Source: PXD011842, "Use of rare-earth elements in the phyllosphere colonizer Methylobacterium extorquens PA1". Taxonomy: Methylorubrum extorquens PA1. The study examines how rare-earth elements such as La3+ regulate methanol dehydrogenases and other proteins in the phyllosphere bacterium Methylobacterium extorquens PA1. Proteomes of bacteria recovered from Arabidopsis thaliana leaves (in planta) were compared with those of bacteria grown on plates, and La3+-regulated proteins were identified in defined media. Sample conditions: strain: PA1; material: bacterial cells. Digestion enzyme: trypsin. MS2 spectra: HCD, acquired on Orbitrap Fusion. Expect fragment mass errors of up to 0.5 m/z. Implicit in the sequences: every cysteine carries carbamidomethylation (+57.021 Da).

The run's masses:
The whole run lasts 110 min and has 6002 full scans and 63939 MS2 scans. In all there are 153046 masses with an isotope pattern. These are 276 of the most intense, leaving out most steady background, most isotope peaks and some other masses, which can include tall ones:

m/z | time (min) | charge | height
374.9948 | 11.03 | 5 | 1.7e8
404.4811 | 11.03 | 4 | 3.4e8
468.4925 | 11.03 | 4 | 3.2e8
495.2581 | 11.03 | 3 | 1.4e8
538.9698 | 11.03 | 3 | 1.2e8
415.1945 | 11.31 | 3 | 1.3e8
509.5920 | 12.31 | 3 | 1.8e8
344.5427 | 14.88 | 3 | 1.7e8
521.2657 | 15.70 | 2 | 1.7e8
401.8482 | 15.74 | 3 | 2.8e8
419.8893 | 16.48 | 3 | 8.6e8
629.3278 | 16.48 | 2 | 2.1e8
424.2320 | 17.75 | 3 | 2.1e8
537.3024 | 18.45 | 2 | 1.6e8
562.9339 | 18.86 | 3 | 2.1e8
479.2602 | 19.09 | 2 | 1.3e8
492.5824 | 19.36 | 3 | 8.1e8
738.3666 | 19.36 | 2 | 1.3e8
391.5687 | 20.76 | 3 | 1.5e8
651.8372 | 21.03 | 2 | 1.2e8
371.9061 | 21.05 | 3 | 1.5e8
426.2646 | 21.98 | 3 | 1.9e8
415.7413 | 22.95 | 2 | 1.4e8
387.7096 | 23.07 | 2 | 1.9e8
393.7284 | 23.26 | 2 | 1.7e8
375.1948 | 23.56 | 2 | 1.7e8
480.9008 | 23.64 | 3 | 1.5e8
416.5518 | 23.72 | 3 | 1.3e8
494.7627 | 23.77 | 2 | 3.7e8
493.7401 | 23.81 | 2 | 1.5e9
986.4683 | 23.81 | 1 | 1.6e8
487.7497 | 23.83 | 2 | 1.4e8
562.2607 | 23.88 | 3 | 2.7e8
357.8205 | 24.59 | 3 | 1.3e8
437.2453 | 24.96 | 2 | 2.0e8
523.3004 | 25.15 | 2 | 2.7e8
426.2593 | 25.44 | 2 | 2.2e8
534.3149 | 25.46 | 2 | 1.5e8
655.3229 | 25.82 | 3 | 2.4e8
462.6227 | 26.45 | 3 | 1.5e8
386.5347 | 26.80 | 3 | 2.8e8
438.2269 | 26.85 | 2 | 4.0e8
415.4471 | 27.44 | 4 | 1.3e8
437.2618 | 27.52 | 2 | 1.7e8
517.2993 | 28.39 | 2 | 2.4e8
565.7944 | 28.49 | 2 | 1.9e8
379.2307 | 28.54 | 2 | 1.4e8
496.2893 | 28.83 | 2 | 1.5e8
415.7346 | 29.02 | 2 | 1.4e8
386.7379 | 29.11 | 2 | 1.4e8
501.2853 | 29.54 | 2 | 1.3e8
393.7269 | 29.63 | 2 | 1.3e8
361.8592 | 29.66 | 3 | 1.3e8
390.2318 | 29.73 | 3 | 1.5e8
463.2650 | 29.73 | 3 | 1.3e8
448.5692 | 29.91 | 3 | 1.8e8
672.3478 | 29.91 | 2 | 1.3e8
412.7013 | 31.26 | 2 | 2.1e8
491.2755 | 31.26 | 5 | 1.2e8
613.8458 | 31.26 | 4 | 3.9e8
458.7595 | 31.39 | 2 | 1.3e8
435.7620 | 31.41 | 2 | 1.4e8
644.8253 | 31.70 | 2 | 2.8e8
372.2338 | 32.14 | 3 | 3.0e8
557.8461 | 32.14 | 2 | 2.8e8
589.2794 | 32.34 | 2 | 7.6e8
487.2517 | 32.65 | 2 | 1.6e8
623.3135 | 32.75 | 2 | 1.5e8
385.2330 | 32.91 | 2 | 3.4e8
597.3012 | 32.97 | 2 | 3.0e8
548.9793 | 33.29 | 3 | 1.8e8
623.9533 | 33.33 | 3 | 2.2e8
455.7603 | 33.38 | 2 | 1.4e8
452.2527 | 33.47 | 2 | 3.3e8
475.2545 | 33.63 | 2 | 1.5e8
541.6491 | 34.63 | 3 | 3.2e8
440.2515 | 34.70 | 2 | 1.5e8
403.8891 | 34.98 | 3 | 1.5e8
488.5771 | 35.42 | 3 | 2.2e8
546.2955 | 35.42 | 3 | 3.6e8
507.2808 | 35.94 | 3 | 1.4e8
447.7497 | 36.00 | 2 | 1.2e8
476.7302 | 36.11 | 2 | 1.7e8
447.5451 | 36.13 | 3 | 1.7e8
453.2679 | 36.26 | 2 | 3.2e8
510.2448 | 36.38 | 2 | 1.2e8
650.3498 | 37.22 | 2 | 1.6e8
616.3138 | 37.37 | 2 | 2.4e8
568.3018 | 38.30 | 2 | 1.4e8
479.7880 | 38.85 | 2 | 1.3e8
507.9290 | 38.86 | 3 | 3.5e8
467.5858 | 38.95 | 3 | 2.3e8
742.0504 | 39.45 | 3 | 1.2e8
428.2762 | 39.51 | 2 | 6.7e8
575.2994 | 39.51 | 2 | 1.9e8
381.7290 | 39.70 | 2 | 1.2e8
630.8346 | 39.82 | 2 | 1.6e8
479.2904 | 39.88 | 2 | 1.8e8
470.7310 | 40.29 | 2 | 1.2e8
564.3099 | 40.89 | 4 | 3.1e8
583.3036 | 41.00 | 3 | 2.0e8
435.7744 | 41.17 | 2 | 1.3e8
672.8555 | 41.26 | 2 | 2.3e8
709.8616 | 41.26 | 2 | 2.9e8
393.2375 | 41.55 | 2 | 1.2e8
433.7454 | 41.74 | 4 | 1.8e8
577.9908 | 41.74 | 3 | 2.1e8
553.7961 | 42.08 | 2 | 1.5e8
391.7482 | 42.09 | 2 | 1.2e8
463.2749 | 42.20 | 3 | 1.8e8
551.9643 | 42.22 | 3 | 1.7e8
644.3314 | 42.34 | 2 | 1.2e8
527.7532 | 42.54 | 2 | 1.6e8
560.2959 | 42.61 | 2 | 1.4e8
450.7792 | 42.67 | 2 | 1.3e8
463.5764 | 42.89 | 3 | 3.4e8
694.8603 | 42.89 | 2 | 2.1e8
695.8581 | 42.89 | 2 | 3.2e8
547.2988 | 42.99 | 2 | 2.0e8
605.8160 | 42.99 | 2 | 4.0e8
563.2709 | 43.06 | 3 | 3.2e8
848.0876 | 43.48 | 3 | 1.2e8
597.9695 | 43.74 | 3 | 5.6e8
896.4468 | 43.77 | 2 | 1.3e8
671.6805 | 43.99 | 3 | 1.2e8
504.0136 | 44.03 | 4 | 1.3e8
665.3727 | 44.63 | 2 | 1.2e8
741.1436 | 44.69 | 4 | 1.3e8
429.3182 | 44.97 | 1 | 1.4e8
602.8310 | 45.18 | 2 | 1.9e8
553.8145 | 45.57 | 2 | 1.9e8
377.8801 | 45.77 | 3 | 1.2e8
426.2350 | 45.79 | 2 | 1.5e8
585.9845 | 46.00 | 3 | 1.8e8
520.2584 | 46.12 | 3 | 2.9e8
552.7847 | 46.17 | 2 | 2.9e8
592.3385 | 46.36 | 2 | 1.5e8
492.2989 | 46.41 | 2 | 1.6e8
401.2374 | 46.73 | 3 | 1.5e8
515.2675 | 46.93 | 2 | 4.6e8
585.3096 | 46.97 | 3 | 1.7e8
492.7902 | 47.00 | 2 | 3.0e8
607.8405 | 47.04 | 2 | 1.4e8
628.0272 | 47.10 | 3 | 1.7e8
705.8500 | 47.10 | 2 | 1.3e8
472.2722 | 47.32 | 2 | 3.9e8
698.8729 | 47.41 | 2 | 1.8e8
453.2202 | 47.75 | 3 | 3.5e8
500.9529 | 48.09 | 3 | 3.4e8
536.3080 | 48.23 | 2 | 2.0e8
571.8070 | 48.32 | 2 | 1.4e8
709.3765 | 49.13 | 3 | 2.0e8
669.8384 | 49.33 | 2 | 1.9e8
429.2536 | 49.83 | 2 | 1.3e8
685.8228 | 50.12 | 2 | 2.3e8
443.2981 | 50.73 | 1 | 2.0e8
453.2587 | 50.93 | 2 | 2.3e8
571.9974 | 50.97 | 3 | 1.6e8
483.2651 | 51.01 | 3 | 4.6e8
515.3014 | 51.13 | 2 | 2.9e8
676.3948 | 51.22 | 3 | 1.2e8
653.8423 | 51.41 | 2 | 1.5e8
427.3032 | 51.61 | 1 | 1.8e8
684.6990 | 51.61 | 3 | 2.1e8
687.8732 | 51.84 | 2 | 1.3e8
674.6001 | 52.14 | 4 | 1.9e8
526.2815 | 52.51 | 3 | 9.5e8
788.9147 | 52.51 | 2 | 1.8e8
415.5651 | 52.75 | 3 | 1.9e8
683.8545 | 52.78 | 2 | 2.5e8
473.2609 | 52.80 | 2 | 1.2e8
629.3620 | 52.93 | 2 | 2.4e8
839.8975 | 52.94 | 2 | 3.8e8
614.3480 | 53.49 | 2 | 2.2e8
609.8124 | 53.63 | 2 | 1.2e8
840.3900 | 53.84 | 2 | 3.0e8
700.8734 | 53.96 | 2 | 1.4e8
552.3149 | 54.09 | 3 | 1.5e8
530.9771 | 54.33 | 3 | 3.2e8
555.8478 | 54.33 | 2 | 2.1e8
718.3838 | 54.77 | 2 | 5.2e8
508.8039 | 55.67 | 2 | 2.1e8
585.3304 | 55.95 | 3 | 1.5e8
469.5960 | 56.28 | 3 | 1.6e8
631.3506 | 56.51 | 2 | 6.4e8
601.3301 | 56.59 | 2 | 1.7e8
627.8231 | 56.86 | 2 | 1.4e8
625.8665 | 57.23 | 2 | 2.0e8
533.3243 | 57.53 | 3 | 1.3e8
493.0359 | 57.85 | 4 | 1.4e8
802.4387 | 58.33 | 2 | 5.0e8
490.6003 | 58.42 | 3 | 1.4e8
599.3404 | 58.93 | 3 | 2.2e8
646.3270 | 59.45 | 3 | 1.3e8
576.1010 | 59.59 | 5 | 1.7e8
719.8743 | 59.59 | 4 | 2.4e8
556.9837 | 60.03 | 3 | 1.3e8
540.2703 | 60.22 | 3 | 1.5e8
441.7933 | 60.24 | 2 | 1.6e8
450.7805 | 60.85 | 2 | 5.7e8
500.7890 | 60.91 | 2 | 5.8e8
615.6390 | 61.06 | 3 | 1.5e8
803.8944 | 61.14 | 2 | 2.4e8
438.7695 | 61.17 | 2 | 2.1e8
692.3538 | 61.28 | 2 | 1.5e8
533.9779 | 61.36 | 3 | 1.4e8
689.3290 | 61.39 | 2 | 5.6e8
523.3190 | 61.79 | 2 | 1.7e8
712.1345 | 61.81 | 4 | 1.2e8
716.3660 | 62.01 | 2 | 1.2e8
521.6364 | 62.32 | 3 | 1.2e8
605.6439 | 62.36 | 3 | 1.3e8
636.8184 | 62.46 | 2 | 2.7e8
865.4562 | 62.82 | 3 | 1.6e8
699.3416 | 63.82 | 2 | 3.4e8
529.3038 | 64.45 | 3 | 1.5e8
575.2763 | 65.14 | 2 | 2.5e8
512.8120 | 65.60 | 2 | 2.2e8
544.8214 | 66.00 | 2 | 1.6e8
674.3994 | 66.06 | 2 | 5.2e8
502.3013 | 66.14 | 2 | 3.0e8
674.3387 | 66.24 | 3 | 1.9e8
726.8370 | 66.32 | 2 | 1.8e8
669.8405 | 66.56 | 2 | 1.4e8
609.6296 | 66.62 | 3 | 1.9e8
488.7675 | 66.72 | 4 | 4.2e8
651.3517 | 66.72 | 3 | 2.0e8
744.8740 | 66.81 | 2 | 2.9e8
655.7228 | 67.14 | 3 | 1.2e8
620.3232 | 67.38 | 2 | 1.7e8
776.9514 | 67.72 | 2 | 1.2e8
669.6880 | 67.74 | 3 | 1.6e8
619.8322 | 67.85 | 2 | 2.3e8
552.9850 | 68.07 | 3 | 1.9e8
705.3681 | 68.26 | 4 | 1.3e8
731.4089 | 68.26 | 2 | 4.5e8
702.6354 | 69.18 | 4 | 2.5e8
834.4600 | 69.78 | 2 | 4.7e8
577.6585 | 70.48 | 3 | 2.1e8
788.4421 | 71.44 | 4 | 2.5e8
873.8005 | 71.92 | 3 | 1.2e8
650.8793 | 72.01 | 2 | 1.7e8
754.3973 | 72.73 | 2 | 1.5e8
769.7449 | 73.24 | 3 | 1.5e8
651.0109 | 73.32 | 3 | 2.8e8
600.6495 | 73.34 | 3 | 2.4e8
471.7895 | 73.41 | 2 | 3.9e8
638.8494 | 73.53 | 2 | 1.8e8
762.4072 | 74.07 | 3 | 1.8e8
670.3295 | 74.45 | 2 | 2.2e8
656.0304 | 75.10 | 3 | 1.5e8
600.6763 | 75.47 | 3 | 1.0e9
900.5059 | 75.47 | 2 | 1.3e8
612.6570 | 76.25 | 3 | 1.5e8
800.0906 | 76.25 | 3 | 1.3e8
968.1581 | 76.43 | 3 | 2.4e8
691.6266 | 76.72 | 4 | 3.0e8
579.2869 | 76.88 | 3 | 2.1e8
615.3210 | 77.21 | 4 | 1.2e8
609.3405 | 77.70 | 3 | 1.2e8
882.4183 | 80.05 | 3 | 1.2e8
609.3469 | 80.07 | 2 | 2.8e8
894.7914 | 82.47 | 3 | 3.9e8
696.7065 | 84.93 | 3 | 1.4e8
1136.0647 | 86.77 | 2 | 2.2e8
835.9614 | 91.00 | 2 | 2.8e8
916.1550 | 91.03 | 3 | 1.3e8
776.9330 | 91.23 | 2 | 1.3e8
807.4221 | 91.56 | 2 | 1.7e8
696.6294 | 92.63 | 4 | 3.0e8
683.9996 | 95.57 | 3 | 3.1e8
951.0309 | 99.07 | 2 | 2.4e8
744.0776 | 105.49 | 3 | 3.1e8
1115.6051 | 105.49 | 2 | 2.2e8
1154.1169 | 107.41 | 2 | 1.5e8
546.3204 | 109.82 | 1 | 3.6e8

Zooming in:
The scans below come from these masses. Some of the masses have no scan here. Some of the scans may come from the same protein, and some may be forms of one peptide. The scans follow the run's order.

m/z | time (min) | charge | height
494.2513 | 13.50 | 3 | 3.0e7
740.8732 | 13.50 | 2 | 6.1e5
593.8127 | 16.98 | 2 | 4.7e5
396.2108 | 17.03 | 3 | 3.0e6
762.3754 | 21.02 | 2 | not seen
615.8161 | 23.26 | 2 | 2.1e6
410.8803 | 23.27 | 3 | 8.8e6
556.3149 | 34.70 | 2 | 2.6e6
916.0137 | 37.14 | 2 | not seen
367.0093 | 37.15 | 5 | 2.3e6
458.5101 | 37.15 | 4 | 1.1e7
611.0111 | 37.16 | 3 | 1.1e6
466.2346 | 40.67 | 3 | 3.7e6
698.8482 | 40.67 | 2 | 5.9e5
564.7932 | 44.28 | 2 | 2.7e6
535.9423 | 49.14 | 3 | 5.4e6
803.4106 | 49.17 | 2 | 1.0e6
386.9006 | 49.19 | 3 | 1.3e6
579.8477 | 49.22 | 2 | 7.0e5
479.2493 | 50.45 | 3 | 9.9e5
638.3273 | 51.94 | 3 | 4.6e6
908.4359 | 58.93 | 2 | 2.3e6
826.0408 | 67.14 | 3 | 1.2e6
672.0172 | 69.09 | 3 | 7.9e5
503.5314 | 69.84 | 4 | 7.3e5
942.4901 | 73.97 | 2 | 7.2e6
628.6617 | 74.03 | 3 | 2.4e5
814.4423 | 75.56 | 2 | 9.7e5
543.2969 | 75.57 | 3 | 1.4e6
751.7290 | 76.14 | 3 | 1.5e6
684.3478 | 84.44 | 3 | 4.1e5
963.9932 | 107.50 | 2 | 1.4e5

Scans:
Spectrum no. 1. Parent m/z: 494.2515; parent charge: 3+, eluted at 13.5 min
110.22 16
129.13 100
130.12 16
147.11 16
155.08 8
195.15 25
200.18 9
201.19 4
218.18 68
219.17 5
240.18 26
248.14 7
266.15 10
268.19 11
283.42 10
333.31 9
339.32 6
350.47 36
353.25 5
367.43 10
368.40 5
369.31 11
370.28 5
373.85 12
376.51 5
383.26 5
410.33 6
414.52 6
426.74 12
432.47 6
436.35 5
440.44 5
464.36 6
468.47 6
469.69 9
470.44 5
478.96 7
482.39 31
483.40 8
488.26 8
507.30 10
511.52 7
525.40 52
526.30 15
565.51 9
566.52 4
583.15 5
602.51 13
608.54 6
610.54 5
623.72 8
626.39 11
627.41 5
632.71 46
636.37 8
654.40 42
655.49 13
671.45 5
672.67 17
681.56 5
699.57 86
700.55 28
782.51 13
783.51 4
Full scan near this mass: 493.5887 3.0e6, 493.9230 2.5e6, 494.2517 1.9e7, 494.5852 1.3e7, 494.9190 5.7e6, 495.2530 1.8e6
Peptide: HGASGDEKPGLVDAK - secure, 99%
Source protein: 2-hydroxyhepta-2,4-diene-1,7-dioate isomerase (BK022_11600, A0A1S1P5R6, Methylorubrum extorquens)
Fragment annotation: y1-H2O (129.13), y1 (147.11), b2 (195.15), y2-H2O (200.18), y2 (218.18), b3 (266.15), y3 (333.31), y7++ (350.47), b4 (353.25), b5 (410.33), y4 (432.47), b9++ (440.44), y9++ (478.96), b6-H2O (507.30), b6 or b11++ (525.40), y6 (602.51), y12++ (608.54), b13++ (632.71), b7-H2O (636.37), b7 (654.40), b7 M+1 (655.49), y14++ (672.67), y7 (699.57), y7 M+1 (700.55), b8 (782.51), b8 M+1 (783.51)

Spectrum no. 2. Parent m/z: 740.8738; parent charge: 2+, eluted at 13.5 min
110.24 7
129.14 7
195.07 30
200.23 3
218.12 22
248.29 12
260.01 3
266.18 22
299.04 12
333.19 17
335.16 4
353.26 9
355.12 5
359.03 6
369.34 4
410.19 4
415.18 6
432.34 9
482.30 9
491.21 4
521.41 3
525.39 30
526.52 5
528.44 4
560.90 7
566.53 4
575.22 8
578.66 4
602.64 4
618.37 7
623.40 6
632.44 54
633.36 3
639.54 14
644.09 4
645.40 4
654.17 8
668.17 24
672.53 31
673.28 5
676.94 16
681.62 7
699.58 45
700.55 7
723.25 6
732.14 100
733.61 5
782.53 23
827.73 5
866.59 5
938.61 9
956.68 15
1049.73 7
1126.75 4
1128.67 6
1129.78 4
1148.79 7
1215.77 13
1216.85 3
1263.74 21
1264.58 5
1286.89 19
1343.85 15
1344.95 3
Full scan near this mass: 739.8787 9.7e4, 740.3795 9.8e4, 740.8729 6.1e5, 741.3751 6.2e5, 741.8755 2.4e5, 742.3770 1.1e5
The same neutral mass as scan 1, in a different charge state and at about the same time. The peaks in common include that scan's b5, b8, b13++, y2, y3, y4, y7 and y14++.
Peptide: HGASGDEKPGLVDAK - secure, 99%
Source protein: 2-hydroxyhepta-2,4-diene-1,7-dioate isomerase (BK022_11600, A0A1S1P5R6, Methylorubrum extorquens)
Fragment annotation: y1-H2O (129.14), b2 (195.07), y2-H2O (200.23), y2 (218.12), b3-H2O (248.29), b3 (266.18), y3 (333.19), b4-H2O (335.16), b4 (353.26), b5 (410.19), y4 (432.34), b6 (525.39), b6 M+1 (526.52), y5-NH3 (528.44), b13++ (632.44), y13++ (644.09), b14++ (668.17), y14++ (672.53), y7-H2O (681.62), y7 (699.58), y7 M+1 (700.55), precursor-H2O++ (732.14), b8 (782.53), y8 (827.73), y9-H2O (938.61), y9 (956.68), b11 (1049.73), y11 (1128.67), y11 M+1 (1129.78), b12 (1148.79), y12 (1215.77), y12 M+1 (1216.85), b13 (1263.74), b13 M+1 (1264.58), y13 (1286.89), y14 (1343.85), y14 M+1 (1344.95)

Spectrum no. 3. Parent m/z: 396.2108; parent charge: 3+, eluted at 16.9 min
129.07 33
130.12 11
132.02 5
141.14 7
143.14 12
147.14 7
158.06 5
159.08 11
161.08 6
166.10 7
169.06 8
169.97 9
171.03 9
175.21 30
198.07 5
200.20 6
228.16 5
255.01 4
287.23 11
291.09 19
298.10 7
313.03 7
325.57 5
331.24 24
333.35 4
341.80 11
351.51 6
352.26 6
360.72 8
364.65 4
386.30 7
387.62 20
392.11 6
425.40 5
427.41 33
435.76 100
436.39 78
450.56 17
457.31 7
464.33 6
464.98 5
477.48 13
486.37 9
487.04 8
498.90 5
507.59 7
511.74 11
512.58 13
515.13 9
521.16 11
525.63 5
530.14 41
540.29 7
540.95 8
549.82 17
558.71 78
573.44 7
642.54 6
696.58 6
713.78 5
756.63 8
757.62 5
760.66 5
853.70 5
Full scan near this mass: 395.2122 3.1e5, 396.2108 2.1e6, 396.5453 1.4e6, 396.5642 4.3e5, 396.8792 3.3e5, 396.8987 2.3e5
Peptide: AGSTPAELERR - secure, 99%
Source protein: Dimethylmenaquinone methyltransferase (TK0001_1870, A0A2N9AMF5, Methylorubrum extorquens)
Fragment annotation: b2 (129.07), y1-NH3 (158.06), y1 (175.21), b3-H2O (198.07), y4++ (287.23), y7+++ (291.09), y2 (331.24), y6++ (387.62), y7++ (435.76), y8-H2O++ (477.48), y8++ (486.37), y9++ (530.14), y10++ (558.71), y4 (573.44)

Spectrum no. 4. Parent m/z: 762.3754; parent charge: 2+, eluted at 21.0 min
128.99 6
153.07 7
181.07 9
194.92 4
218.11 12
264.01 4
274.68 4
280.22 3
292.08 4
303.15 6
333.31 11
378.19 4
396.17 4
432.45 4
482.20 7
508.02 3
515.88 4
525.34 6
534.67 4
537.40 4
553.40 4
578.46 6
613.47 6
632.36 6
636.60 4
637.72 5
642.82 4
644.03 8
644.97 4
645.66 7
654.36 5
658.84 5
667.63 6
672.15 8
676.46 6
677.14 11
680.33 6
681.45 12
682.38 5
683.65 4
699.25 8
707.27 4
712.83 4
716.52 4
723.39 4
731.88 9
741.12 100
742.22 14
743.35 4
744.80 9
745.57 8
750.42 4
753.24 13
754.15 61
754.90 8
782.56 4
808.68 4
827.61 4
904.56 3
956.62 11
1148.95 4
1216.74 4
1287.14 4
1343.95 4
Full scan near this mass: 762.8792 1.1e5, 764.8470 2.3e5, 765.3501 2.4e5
Against scan 2, the neutral mass is about 43.00 Da heavier. Recurring here: that scan's y2, y3, y7, y8, y9 and y13++. Moved by the same mass: scan 2's b4 to 396.17.
Peptide: [+43.0058]-HGASGDEKPGLVDAK - probable, 90%
Source protein: 2-hydroxyhepta-2,4-diene-1,7-dioate isomerase (BK022_11600, A0A1S1P5R6, Methylorubrum extorquens)
Fragment annotation: a1 (153.07), b1 (181.07), y2 (218.11), y3 (333.31), b4-H2O (378.19), b4 (396.17), y13++ (644.03), y7-H2O (681.45), y7 (699.25), precursor-H2O++ (753.24), y8 (827.61), y9 (956.62)

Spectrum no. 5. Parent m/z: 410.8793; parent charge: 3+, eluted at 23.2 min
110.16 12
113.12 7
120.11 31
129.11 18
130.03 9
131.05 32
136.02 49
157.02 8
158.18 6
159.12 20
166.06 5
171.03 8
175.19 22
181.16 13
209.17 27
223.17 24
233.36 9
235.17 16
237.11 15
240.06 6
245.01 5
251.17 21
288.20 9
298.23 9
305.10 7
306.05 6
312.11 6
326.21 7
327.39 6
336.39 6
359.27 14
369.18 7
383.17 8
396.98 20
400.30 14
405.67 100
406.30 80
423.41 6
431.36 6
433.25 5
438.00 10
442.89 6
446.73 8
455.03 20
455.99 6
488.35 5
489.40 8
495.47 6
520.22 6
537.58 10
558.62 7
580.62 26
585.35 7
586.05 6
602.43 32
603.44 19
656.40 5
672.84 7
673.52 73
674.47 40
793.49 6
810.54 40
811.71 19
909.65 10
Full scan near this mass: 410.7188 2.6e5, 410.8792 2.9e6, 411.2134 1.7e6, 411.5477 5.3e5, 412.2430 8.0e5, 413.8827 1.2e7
Peptide: ASYVHANEALR - secure, 99%
Source protein: 2-hydroxyhepta-2,4-diene-1,7-dioate isomerase (BK022_11600, A0A1S1P5R6, Methylorubrum extorquens)
Fragment annotation: imm(H) (110.16), a2 (131.05), imm(Y) (136.02), b2 (159.12), y1 (175.19), y2 (288.20), y3 (359.27), y7-H2O++ (396.98), y4 (488.35), y10++ (580.62), y5-NH3 (585.35), y5 (602.43), y6-NH3 (656.40), y6 (673.52), y6 M+1 (674.47), y7-NH3 (793.49), y7 (810.54), y7 M+1 (811.71), y8 (909.65)

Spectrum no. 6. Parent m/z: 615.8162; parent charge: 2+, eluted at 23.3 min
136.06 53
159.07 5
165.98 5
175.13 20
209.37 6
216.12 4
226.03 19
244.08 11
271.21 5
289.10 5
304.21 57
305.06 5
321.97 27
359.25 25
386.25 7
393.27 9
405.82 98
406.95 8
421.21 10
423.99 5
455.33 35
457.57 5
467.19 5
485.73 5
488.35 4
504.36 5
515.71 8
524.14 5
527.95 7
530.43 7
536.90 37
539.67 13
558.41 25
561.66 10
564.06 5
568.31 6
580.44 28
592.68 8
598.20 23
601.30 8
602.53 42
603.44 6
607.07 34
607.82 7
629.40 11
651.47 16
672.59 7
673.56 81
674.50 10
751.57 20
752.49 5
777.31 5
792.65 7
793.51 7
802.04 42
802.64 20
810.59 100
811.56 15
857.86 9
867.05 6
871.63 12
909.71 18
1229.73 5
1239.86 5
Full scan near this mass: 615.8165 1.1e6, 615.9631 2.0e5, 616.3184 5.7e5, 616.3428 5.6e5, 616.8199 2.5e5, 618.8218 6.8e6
The same neutral mass as scan 5, at another charge and at about the same time. Recurring here: scan 5's y1, y3, y4, y5, y6, y7, y8 and y10++.
Peptide: ASYVHANEALR - secure, 99%
Source protein: 2-hydroxyhepta-2,4-diene-1,7-dioate isomerase (BK022_11600, A0A1S1P5R6, Methylorubrum extorquens)
Fragment annotation: imm(Y) (136.06), b2 (159.07), y1 (175.13), b3-H2O (304.21), y3 (359.25), a4 (393.27), y7++ (405.82), b4 (421.21), y8++ (455.33), y4 (488.35), a5 (530.43), y9++ (536.90), b5 (558.41), y10++ (580.44), y5 (602.53), y5 M+1 (603.44), precursor-H2O++ (607.07), b6 (629.40), y6 (673.56), y6 M+1 (674.50), y7-H2O (792.65), y7 (810.59), y7 M+1 (811.56), y8 (909.71)

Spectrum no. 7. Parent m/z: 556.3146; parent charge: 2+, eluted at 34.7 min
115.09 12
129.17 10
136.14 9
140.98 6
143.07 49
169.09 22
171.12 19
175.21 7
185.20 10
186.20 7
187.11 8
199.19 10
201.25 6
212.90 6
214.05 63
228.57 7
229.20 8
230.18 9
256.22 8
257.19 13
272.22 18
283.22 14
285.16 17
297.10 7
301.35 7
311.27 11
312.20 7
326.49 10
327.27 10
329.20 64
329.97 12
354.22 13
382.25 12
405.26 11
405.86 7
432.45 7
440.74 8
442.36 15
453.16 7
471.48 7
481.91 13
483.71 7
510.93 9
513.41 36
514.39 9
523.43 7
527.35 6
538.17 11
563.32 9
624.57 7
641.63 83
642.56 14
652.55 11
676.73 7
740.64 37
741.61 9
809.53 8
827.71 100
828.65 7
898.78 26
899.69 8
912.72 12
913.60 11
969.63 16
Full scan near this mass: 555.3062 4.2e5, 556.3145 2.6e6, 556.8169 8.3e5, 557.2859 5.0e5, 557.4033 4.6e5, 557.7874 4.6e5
Peptide: AAAASVQALGPR - secure, 99%
Source protein: pyridoxal kinase (pdxY, A0AAX3WA12, Methylorubrum extorquens)
Fragment annotation: a2 (115.09), b2 (143.07), y1 (175.21), b3 (214.05), a4 (257.19), y2 (272.22), b4 (285.16), y3-H2O (311.27), y3 (329.20), b5-H2O (354.22), y4 (442.36), b6 (471.48), y5 (513.41), y5 M+1 (514.39), y6-NH3 (624.57), y6 (641.63), y6 M+1 (642.56), b8-H2O (652.55), y7 (740.64), y7 M+1 (741.61), y8-H2O (809.53), y8 (827.71), y8 M+1 (828.65), y9 (898.78), y9 M+1 (899.69), y10 (969.63)

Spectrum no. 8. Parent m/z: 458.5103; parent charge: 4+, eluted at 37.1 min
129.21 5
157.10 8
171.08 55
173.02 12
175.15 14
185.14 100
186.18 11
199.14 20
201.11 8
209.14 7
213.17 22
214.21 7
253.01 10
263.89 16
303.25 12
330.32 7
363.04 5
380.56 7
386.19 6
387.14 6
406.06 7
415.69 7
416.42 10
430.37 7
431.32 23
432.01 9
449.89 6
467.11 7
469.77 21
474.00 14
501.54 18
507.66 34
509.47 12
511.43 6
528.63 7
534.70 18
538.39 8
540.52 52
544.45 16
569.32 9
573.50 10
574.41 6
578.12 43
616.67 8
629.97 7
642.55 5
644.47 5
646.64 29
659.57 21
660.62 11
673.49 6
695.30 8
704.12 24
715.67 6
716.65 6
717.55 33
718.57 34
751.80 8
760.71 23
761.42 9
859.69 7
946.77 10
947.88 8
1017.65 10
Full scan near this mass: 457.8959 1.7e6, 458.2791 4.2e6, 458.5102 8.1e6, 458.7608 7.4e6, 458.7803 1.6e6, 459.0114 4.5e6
Peptide: LVVLDHHASSIDQLKR - secure, 99%
Source protein: Dimethylmenaquinone methyltransferase (TK0001_1870, A0A2N9AMF5, Methylorubrum extorquens)
Fragment annotation: y1 (175.15), a2 (185.14), b2 (213.17), y2 (303.25), y3 (416.42), y11+++ (431.32), y12+++ (469.77), y8++ (474.00), y13+++ (507.66), y9++ (509.47), y14+++ or b5 (540.52), y4 (544.45), y15+++ (573.50), y10++ (578.12), b12++ (644.47), y11++ (646.64), y5 (659.57), y5 M+1 (660.62), y12++ (704.12), y13++ (760.71), y9 (1017.65)

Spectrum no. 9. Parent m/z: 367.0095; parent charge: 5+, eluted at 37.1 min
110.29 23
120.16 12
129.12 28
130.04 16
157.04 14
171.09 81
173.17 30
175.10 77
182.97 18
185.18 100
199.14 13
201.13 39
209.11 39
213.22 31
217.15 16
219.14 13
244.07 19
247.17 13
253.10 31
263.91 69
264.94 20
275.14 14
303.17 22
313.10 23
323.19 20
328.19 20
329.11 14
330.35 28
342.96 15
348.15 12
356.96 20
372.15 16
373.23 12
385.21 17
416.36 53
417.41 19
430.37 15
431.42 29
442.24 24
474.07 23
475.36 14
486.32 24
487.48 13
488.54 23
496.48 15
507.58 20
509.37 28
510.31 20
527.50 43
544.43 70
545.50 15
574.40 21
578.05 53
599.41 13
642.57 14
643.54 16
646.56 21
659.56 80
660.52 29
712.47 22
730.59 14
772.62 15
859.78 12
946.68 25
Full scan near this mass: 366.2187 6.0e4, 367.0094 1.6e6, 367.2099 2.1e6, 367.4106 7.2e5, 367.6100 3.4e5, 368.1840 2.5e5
Same neutral mass as scan 8, at another charge and at about the same time. Recurring here: scan 8's y2, y3, y4, y5, y8++, y9++, y10++ and y11++.
Peptide: LVVLDHHASSIDQLKR - secure, 99%
Source protein: Dimethylmenaquinone methyltransferase (TK0001_1870, A0A2N9AMF5, Methylorubrum extorquens)
Fragment annotation: y1 (175.10), a2 (185.18), b2 (213.22), y2 (303.17), y5++ or b6-H2O++ (330.35), y3 (416.36), y3 M+1 (417.41), y7++ or b12+++ (430.37), y8++ (474.07), y9++ (509.37), y4 (544.43), y4 M+1 (545.50), y10++ (578.05), y11++ (646.56), y5 (659.56), y5 M+1 (660.52), y6 (772.62), y15++ (859.78), y8 (946.68)

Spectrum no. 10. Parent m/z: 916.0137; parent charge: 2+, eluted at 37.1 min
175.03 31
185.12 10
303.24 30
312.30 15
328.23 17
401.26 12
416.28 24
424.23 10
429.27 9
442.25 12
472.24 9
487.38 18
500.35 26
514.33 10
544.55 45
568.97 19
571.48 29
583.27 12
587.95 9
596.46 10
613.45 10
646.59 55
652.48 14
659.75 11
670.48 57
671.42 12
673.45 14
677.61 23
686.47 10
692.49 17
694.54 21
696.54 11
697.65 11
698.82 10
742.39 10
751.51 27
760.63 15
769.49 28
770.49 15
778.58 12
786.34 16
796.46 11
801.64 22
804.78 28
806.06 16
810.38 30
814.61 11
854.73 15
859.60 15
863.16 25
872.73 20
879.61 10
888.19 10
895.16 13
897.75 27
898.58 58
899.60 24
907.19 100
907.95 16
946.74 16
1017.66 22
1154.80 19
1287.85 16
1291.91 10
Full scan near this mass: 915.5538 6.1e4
The same neutral mass as scan 8, at another charge and at about the same time. Recurring here: that scan's y1, y2, y3, y4, y9, y11++ and y13++.
Peptide: LVVLDHHASSIDQLKR - secure, 99%
Source protein: Dimethylmenaquinone methyltransferase (TK0001_1870, A0A2N9AMF5, Methylorubrum extorquens)
Fragment annotation: y1 (175.03), a2 (185.12), y2 (303.24), b3 (312.30), y3 (416.28), y4 (544.55), y11++ (646.59), b6 (677.61), y13++ (760.63), b7-H2O (796.46), y14++ (810.38), b7 (814.61), y7 (859.60), precursor-H2O++ (907.19), y8 (946.74), y9 (1017.66), y10 (1154.80), b12 (1287.85), y11 (1291.91)

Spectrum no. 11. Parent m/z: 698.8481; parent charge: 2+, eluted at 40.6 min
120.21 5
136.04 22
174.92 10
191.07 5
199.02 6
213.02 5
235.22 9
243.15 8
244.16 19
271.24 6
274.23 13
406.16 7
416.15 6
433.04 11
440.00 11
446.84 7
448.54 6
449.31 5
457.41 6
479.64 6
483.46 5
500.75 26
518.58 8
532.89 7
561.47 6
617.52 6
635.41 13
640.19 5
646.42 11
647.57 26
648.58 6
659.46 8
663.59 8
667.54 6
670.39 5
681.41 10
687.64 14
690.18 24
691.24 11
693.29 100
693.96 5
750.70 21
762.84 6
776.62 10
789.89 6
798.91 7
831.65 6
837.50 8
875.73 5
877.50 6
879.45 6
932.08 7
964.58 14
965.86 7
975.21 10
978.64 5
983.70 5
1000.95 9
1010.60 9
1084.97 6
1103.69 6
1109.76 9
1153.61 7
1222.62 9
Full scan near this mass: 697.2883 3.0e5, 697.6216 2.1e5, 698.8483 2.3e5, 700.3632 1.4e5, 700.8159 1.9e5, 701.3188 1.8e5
Peptide: YLRSDDEMVLR - secure, 99%
Source protein: 2-hydroxyhepta-2,4-diene-1,7-dioate isomerase (BK022_11600, A0A1S1P5R6, Methylorubrum extorquens)
Fragment annotation: y2-NH3 (271.24), y4 (518.58), b5 (635.41), y5 (647.57), y5 M+1 (648.58), precursor-H2O++ (690.18), b6 (750.70), y7 (877.50), b7 (879.45), y8 (964.58), b8 (1010.60), y9-NH3 (1103.69), b9 (1109.76), b10 (1222.62)

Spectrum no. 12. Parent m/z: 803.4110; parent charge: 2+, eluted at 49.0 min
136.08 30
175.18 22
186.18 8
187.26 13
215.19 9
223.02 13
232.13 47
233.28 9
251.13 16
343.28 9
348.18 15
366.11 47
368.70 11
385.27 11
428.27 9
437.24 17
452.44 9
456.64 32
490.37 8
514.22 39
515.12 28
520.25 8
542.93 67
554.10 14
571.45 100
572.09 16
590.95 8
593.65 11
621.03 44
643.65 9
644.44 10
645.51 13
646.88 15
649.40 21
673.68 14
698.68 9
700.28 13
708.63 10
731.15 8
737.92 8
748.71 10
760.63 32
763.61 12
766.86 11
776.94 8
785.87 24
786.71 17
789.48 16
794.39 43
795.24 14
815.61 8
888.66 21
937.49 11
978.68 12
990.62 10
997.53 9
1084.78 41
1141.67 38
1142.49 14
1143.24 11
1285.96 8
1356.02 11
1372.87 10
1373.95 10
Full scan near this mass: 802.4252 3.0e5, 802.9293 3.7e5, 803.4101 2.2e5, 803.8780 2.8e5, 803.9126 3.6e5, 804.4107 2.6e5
Peptide: YSDVGPVVEDELKR - secure, 99%
Source protein: Dimethylmenaquinone methyltransferase (TK0001_1870, A0A2N9AMF5, Methylorubrum extorquens)
Fragment annotation: y1 (175.18), b2 (251.13), b3-H2O (348.18), b3 (366.11), a4 (437.24), y9++ (542.93), y10++ (571.45), y11++ (621.03), y6 (789.48), precursor-H2O++ (794.39), y7 (888.66), y9 (1084.78), y10 (1141.67), y10 M+1 (1142.49)

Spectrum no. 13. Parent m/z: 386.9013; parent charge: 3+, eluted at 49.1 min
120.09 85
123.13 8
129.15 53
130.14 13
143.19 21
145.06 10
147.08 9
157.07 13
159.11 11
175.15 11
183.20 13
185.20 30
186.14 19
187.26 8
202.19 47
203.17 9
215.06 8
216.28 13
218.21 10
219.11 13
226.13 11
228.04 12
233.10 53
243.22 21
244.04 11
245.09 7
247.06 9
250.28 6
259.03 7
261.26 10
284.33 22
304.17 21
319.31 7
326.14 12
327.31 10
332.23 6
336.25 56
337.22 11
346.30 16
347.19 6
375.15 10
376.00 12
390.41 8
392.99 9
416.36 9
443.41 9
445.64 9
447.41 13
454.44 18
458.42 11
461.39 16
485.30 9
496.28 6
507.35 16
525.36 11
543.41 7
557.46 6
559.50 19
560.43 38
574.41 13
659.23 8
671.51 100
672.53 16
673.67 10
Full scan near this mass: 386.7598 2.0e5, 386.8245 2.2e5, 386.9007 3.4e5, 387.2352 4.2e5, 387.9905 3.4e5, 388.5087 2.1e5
Peptide: AGVFLPLDKAK - secure, 99%
Source protein: Putrescine-binding periplasmic protein (KEC54_22605, A0AAX3WF48, Methylorubrum extorquens)
Fragment annotation: imm(F) (120.09), b2 (129.15), y1 (147.08), y2 (218.21), y6++ (336.25), y3 (346.30), b4 (375.15), y7++ (392.99), y4 (461.39), y5 (574.41), y6 (671.51), y6 M+1 (672.53)

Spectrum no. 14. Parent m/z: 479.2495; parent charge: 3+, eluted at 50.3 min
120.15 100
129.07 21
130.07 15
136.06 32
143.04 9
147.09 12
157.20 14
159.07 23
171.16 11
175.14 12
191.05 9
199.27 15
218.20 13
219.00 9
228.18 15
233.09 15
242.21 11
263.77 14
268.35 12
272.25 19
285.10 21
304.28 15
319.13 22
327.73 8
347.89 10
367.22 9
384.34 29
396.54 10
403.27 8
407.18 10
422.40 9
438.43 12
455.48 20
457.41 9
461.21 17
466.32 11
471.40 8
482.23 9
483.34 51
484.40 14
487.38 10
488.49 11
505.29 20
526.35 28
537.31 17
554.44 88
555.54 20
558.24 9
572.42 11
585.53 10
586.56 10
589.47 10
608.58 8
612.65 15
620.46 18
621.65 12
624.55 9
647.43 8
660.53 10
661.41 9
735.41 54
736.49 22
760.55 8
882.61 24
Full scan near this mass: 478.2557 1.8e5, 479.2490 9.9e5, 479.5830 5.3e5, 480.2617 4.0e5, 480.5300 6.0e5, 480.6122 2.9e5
Peptide: QRVVAFDDWTAK - probable, 95%
Source protein: 2-hydroxyhepta-2,4-diene-1,7-dioate isomerase (BK022_11600, A0A1S1P5R6, Methylorubrum extorquens)
Fragment annotation: imm(F) (120.15), y1 (147.09), imm(W) (159.07), y2 (218.20), b4++ (242.21), b2 (285.10), y3 (319.13), b3 (384.34), b8++ or b4-NH3 (466.32), b4 (483.34), b4 M+1 (484.40), y4-H2O (487.38), y4 (505.29), b5 (554.44), b5 M+1 (555.54), y5 (620.46), y6 (735.41), y6 M+1 (736.49), y7 (882.61)

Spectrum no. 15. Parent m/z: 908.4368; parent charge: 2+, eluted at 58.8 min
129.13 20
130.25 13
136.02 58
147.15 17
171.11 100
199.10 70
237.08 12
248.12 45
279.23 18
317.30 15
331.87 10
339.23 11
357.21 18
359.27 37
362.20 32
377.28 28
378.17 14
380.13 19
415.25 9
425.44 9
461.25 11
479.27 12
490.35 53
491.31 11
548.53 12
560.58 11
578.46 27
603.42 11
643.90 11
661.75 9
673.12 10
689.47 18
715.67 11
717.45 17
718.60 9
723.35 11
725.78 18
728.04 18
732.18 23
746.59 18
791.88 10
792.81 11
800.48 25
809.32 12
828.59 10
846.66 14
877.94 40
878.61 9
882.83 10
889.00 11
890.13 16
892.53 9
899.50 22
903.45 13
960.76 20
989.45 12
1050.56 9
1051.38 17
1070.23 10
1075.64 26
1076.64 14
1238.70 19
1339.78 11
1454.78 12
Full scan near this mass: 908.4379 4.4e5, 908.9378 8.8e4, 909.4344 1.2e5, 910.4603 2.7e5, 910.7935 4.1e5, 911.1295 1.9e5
Peptide: VVYDTYDNNEILETK - secure, 99%
Source protein: Putrescine-binding periplasmic protein (KEC54_22605, A0AAX3WF48, Methylorubrum extorquens)
Fragment annotation: y1-H2O (129.13), imm(Y) (136.02), y1 (147.15), a2 (171.11), b2 (199.10), y2 (248.12), y3-H2O (359.27), b3 (362.20), y3 (377.28), y4 (490.35), y4 M+1 (491.31), b5 (578.46), y5 (603.42), b6-H2O (723.35), y12++ (728.04), y7 (846.66), precursor-H2O++ (899.50), y8 (960.76), y9 (1075.64), y9 M+1 (1076.64), y10 (1238.70), y11 (1339.78), y12 (1454.78)

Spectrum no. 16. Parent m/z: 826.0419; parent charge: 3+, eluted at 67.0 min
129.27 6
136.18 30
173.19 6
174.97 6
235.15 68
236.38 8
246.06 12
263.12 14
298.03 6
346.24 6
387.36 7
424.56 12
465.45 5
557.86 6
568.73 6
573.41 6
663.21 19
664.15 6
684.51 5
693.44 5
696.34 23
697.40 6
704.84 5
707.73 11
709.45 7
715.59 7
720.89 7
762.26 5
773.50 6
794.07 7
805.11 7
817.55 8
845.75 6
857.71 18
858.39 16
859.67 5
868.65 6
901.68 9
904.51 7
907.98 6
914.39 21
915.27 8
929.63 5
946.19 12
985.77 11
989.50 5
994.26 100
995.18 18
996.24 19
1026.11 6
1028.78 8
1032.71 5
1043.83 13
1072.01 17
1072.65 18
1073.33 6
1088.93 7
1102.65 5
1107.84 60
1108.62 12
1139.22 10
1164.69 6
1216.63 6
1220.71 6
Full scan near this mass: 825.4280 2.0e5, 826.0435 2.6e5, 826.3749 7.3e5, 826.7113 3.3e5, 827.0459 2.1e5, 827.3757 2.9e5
Peptide: YVAGVCICNDLSEREFQMER - probable, 90%
Source protein: 2-hydroxyhepta-2,4-diene-1,7-dioate isomerase (BK022_11600, A0A1S1P5R6, Methylorubrum extorquens)
Fragment annotation: imm(Y) (136.18), y1 (174.97), a2 (235.15), b2 (263.12), y10++ or y15+++ (663.21), y16+++ (696.34), y13++ (857.71), y14++ (914.39), y15++ (994.26), y16++ (1043.83), y17++ (1072.01), y18++ (1107.84)

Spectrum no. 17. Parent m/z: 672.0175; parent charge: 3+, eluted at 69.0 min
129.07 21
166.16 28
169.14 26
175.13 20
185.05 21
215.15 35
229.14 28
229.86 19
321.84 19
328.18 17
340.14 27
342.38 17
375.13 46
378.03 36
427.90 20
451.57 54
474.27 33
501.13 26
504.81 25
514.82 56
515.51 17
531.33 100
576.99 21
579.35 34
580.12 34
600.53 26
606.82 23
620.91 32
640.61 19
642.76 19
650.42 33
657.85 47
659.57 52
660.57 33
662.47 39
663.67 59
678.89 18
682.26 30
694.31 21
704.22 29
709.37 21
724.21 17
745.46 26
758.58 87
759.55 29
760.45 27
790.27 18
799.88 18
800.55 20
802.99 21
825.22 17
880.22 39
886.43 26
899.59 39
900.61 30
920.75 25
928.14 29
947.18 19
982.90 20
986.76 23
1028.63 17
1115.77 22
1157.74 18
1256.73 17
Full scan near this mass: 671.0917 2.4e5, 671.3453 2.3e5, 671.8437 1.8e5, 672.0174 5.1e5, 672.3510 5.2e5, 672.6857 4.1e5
Peptide: GRVFDGPAVEEVVQGVAER - secure, 99%
Source protein: pyridoxal kinase (pdxY, A0AAX3WA12, Methylorubrum extorquens)
Fragment annotation: y1 (175.13), y3 (375.13), y4 (474.27), b10++ (514.82), y5 (531.33), b11++ (579.35), y6 (659.57), y7 (758.58), y7 M+1 (759.55), b8 (800.55), b9 (899.59), b18++ (920.75), y9 (986.76), b10 (1028.63), y10 (1115.77), b11 (1157.74), b12 (1256.73)

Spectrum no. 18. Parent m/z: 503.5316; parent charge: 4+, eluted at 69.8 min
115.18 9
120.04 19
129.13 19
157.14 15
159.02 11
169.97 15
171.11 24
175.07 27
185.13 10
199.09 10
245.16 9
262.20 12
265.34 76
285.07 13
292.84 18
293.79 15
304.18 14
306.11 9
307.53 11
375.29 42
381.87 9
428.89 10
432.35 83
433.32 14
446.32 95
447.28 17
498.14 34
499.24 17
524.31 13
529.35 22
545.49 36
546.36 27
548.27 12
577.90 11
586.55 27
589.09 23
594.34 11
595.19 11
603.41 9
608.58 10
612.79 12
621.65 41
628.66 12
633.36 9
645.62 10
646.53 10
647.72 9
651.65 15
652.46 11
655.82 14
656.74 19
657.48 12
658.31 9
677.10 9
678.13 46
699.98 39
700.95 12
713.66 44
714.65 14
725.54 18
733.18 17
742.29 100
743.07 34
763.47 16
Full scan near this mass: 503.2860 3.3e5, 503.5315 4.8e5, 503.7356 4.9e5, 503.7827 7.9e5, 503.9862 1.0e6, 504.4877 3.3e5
Peptide: GGLRDLSGTLRDLAGPGLSR - secure, 99%
Source protein: 2-hydroxyhepta-2,4-diene-1,7-dioate isomerase (BK022_11600, A0A1S1P5R6, Methylorubrum extorquens)
Fragment annotation: b2 (115.18), y1-H2O (157.14), y1 (175.07), y2 (262.20), y5++ (265.34), y3 (375.29), y4 (432.35), y4 M+1 (433.32), y5 (529.35), y11++ (577.90), y6 (586.55), b6-H2O (594.34), b12++ (621.65), y12++ (628.66), y7 (657.48), b13++ (678.13), b14++ (713.66), b15++ (742.29)

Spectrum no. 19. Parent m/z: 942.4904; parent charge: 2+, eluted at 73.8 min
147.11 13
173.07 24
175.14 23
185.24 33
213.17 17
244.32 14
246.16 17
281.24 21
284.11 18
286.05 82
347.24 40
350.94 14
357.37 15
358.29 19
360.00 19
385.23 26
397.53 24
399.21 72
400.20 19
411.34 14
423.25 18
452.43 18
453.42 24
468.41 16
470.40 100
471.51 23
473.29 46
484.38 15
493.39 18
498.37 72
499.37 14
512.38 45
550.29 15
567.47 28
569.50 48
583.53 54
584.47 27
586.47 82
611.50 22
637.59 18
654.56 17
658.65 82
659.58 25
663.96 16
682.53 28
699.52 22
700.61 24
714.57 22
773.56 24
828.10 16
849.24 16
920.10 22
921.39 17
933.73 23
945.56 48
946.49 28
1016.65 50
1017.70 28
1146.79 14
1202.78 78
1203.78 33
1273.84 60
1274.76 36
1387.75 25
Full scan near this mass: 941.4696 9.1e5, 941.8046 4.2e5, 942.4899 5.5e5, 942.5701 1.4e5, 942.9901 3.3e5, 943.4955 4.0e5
Peptide: LVDGLLAGEAGDDPTLTAR - secure, 99%
Source protein: Dimethylmenaquinone methyltransferase (TK0001_1870, A0A2N9AMF5, Methylorubrum extorquens)
Fragment annotation: y1 (175.14), a2 (185.24), b2 (213.17), y2 (246.16), y3 (347.24), a4 (357.37), b4 (385.23), a5 (470.40), y9++ (473.29), b5 (498.37), b5 M+1 (499.37), a6 (583.53), b6 (611.50), y13++ (637.59), a7 (654.56), y6 (658.65), y6 M+1 (659.58), b7 (682.53), y7 (773.56), precursor-H2O++ (933.73), y9 (945.56), y9 M+1 (946.49), y10 (1016.65), y10 M+1 (1017.70), y12 (1202.78), y12 M+1 (1203.78), y13 (1273.84), y13 M+1 (1274.76)

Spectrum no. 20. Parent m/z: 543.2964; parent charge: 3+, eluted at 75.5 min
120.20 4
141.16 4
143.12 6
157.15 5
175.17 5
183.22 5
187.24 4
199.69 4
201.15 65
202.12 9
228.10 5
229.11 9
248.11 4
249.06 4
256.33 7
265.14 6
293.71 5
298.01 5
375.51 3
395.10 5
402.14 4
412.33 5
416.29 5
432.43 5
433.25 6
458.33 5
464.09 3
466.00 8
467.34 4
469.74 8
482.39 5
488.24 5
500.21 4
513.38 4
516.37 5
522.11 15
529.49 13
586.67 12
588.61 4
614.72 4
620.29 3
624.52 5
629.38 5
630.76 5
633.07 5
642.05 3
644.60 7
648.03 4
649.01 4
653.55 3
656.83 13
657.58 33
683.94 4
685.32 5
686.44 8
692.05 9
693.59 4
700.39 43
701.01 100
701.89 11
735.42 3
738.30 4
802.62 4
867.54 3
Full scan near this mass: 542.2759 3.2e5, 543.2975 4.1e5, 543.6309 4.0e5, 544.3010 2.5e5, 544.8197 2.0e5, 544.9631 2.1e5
Against scan 18, the neutral mass is about 383.23 Da lighter. The peaks in common include scan 18's y1, y3, y4, y5, y6 and y7. Moved by the same mass, divided by the ion's charge: that scan's b14++ to 522.11 (b10++ here).
Peptide: DLSGTLRDLAGPGLSR - secure, 99%
Source protein: 2-hydroxyhepta-2,4-diene-1,7-dioate isomerase (BK022_11600, A0A1S1P5R6, Methylorubrum extorquens)
Fragment annotation: y1 (175.17), a2 (201.15), b2 (229.11), y3 (375.51), y4 (432.43), b10++ (522.11), y5 (529.49), y6 (586.67), y13++ (656.83), y7 (657.58), y14++ (700.39)

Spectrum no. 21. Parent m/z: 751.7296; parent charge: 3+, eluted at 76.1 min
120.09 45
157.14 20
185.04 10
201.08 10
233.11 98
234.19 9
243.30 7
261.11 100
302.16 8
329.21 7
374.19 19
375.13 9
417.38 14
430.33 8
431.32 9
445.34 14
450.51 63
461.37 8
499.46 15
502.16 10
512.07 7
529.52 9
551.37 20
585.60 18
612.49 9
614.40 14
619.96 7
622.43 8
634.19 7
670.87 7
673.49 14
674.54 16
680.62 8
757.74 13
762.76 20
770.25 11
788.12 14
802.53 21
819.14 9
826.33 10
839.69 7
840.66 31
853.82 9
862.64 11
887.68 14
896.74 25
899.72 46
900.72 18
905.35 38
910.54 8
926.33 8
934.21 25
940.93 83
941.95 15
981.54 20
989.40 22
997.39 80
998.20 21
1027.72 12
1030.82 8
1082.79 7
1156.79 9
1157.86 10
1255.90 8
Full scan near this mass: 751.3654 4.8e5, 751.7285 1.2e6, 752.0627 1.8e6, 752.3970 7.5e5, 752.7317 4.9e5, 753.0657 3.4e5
Peptide: LFLAEGVMHVEQPEGSVAALR - secure, 99%
Source protein: ATPase (KEC54_01145, A0AAX3WG06, Methylorubrum extorquens)
Fragment annotation: imm(F) (120.09), y1-H2O (157.14), a2 (233.11), b2-H2O (243.30), b2 (261.11), b3 (374.19), y4 (430.33), b4 (445.34), y9++ (450.51), y5 (529.52), y7 (673.49), y14++ (762.76), y8 (802.53), y16++ (840.66), b16-H2O++ (853.82), y9 (899.72), y9 M+1 (900.72), y17++ (905.35), y18++ (940.93), y19++ (997.39)

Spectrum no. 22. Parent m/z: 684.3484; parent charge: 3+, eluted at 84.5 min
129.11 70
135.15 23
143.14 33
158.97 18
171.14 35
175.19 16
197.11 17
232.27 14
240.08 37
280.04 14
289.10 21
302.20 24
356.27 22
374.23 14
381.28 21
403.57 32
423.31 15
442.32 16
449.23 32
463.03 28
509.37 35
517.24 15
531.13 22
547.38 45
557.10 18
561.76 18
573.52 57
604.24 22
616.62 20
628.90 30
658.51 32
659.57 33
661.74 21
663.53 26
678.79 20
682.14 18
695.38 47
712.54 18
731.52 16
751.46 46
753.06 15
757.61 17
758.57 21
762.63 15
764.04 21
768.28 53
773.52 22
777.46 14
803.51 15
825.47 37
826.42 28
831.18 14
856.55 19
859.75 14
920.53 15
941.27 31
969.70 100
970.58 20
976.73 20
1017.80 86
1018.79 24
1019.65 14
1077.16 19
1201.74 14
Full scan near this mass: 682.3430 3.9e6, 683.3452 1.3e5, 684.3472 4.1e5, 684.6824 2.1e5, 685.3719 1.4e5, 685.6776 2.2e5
Peptide: LGACDFIEKPFDGEALLR - secure, 99%
Source protein: DNA-binding response regulator (fixJ, A0A1S1P7T2, Methylorubrum extorquens)
Fragment annotation: a2 (143.14), b2 (171.14), y1 (175.19), a4 (374.23), y9++ (509.37), b5 (517.24), y10++ (573.52), y15+++ (604.24), y6 (658.51), precursor-H2O+++ (678.79), y13++ (768.28), y7 (773.52), b7 (777.46), y14++ (825.47), y8 (920.53), y16++ (941.27), y17++ (969.70), y9 (1017.80), y9 M+1 (1018.79)

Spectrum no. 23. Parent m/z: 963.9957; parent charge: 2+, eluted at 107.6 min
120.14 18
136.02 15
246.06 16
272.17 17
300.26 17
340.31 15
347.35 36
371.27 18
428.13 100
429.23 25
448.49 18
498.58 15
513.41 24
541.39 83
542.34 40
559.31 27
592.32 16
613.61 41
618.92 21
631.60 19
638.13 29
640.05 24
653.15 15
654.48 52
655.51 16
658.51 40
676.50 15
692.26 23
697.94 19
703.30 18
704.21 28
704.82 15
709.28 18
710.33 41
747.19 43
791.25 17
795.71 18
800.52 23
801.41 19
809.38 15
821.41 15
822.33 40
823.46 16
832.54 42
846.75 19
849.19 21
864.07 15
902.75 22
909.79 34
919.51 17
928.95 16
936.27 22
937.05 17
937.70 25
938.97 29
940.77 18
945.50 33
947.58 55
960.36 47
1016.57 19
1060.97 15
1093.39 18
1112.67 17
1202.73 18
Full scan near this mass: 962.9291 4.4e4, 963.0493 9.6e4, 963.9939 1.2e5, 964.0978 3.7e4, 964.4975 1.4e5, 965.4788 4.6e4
Relative to scan 19, the neutral mass is about 43.01 Da heavier. The peaks in common include scan 19's y3, y6, y9, y10 and y12. Moved by the same mass: that scan's b4 to 428.13, b5 to 541.39, b6 to 654.48.
Peptide: [+43.0058]-LVDGLLAGEAGDDPTLTAR - probable, 90%
Source protein: Dimethylmenaquinone methyltransferase (TK0001_1870, A0A2N9AMF5, Methylorubrum extorquens)
Fragment annotation: y3 (347.35), b3 (371.27), b4 (428.13), b4 M+1 (429.23), a5 (513.41), b5 (541.39), b5 M+1 (542.34), b6 (654.48), b6 M+1 (655.51), y6 (658.51), y9 (945.50), y10 (1016.57), y12 (1202.73)

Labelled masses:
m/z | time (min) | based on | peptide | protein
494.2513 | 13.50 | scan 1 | HGASGDEKPGLVDAK | 2-hydroxyhepta-2,4-diene-1,7-dioate isomerase (A0A1S1P5R6)
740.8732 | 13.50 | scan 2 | HGASGDEKPGLVDAK | 2-hydroxyhepta-2,4-diene-1,7-dioate isomerase (A0A1S1P5R6)
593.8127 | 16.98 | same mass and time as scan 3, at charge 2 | AGSTPAELERR | Dimethylmenaquinone methyltransferase (A0A2N9AMF5)
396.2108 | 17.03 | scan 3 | AGSTPAELERR | Dimethylmenaquinone methyltransferase (A0A2N9AMF5)
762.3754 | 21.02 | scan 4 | [+43.0058]-HGASGDEKPGLVDAK | 2-hydroxyhepta-2,4-diene-1,7-dioate isomerase (A0A1S1P5R6)
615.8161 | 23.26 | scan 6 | ASYVHANEALR | 2-hydroxyhepta-2,4-diene-1,7-dioate isomerase (A0A1S1P5R6)
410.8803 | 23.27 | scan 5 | ASYVHANEALR | 2-hydroxyhepta-2,4-diene-1,7-dioate isomerase (A0A1S1P5R6)
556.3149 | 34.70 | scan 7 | AAAASVQALGPR | pdxY
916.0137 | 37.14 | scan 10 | LVVLDHHASSIDQLKR | Dimethylmenaquinone methyltransferase (A0A2N9AMF5)
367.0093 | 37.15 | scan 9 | LVVLDHHASSIDQLKR | Dimethylmenaquinone methyltransferase (A0A2N9AMF5)
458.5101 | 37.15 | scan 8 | LVVLDHHASSIDQLKR | Dimethylmenaquinone methyltransferase (A0A2N9AMF5)
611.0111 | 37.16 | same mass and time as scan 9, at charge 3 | LVVLDHHASSIDQLKR | Dimethylmenaquinone methyltransferase (A0A2N9AMF5)
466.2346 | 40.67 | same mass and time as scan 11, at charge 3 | YLRSDDEMVLR | 2-hydroxyhepta-2,4-diene-1,7-dioate isomerase (A0A1S1P5R6)
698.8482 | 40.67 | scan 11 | YLRSDDEMVLR | 2-hydroxyhepta-2,4-diene-1,7-dioate isomerase (A0A1S1P5R6)
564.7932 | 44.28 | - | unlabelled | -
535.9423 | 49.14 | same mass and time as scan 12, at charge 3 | YSDVGPVVEDELKR | Dimethylmenaquinone methyltransferase (A0A2N9AMF5)
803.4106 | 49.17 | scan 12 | YSDVGPVVEDELKR | Dimethylmenaquinone methyltransferase (A0A2N9AMF5)
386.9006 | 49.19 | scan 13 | AGVFLPLDKAK | Putrescine-binding periplasmic protein (A0AAX3WF48)
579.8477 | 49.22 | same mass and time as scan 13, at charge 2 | AGVFLPLDKAK | Putrescine-binding periplasmic protein (A0AAX3WF48)
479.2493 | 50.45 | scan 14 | QRVVAFDDWTAK | 2-hydroxyhepta-2,4-diene-1,7-dioate isomerase (A0A1S1P5R6)
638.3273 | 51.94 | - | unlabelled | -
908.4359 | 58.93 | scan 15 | VVYDTYDNNEILETK | Putrescine-binding periplasmic protein (A0AAX3WF48)
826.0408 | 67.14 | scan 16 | YVAGVCICNDLSEREFQMER | 2-hydroxyhepta-2,4-diene-1,7-dioate isomerase (A0A1S1P5R6)
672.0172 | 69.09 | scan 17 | GRVFDGPAVEEVVQGVAER | pdxY
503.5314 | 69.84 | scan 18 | GGLRDLSGTLRDLAGPGLSR | 2-hydroxyhepta-2,4-diene-1,7-dioate isomerase (A0A1S1P5R6)
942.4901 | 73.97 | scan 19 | LVDGLLAGEAGDDPTLTAR | Dimethylmenaquinone methyltransferase (A0A2N9AMF5)
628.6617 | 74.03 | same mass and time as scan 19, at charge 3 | LVDGLLAGEAGDDPTLTAR | Dimethylmenaquinone methyltransferase (A0A2N9AMF5)
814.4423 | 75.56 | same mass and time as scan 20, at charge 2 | DLSGTLRDLAGPGLSR | 2-hydroxyhepta-2,4-diene-1,7-dioate isomerase (A0A1S1P5R6)
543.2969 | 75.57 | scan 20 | DLSGTLRDLAGPGLSR | 2-hydroxyhepta-2,4-diene-1,7-dioate isomerase (A0A1S1P5R6)
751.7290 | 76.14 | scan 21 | LFLAEGVMHVEQPEGSVAALR | ATPase (A0AAX3WG06)
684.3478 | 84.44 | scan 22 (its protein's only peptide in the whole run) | LGACDFIEKPFDGEALLR | fixJ (rests on one peptide)
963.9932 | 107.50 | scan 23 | [+43.0058]-LVDGLLAGEAGDDPTLTAR | Dimethylmenaquinone methyltransferase (A0A2N9AMF5)

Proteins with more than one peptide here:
- Scans 1, 2, 4, 5, 6, 11, 14, 16, 18 and 20: 7 peptides of 2-hydroxyhepta-2,4-diene-1,7-dioate isomerase (BK022_11600, A0A1S1P5R6, Methylorubrum extorquens). These scans cover residues 6-40, 135-165, 256-266 and 275-286 of its 294 residues.
- Scans 3, 8, 9, 10, 12, 19 and 23: 4 peptides of Dimethylmenaquinone methyltransferase (TK0001_1870, A0A2N9AMF5, Methylorubrum extorquens). These scans cover residues 39-52, 95-110, 232-242 and 250-268 of its 393 residues.
- Scans 7 and 17: 2 peptides of pyridoxal kinase (pdxY, A0AAX3WA12, Methylorubrum extorquens). These scans cover residues 50-68 and 164-175 of its 283 residues.
- Scans 13 and 15: 2 peptides of Putrescine-binding periplasmic protein (KEC54_22605, A0AAX3WF48, Methylorubrum extorquens). These scans cover residues 54-68 and 92-102 of its 366 residues.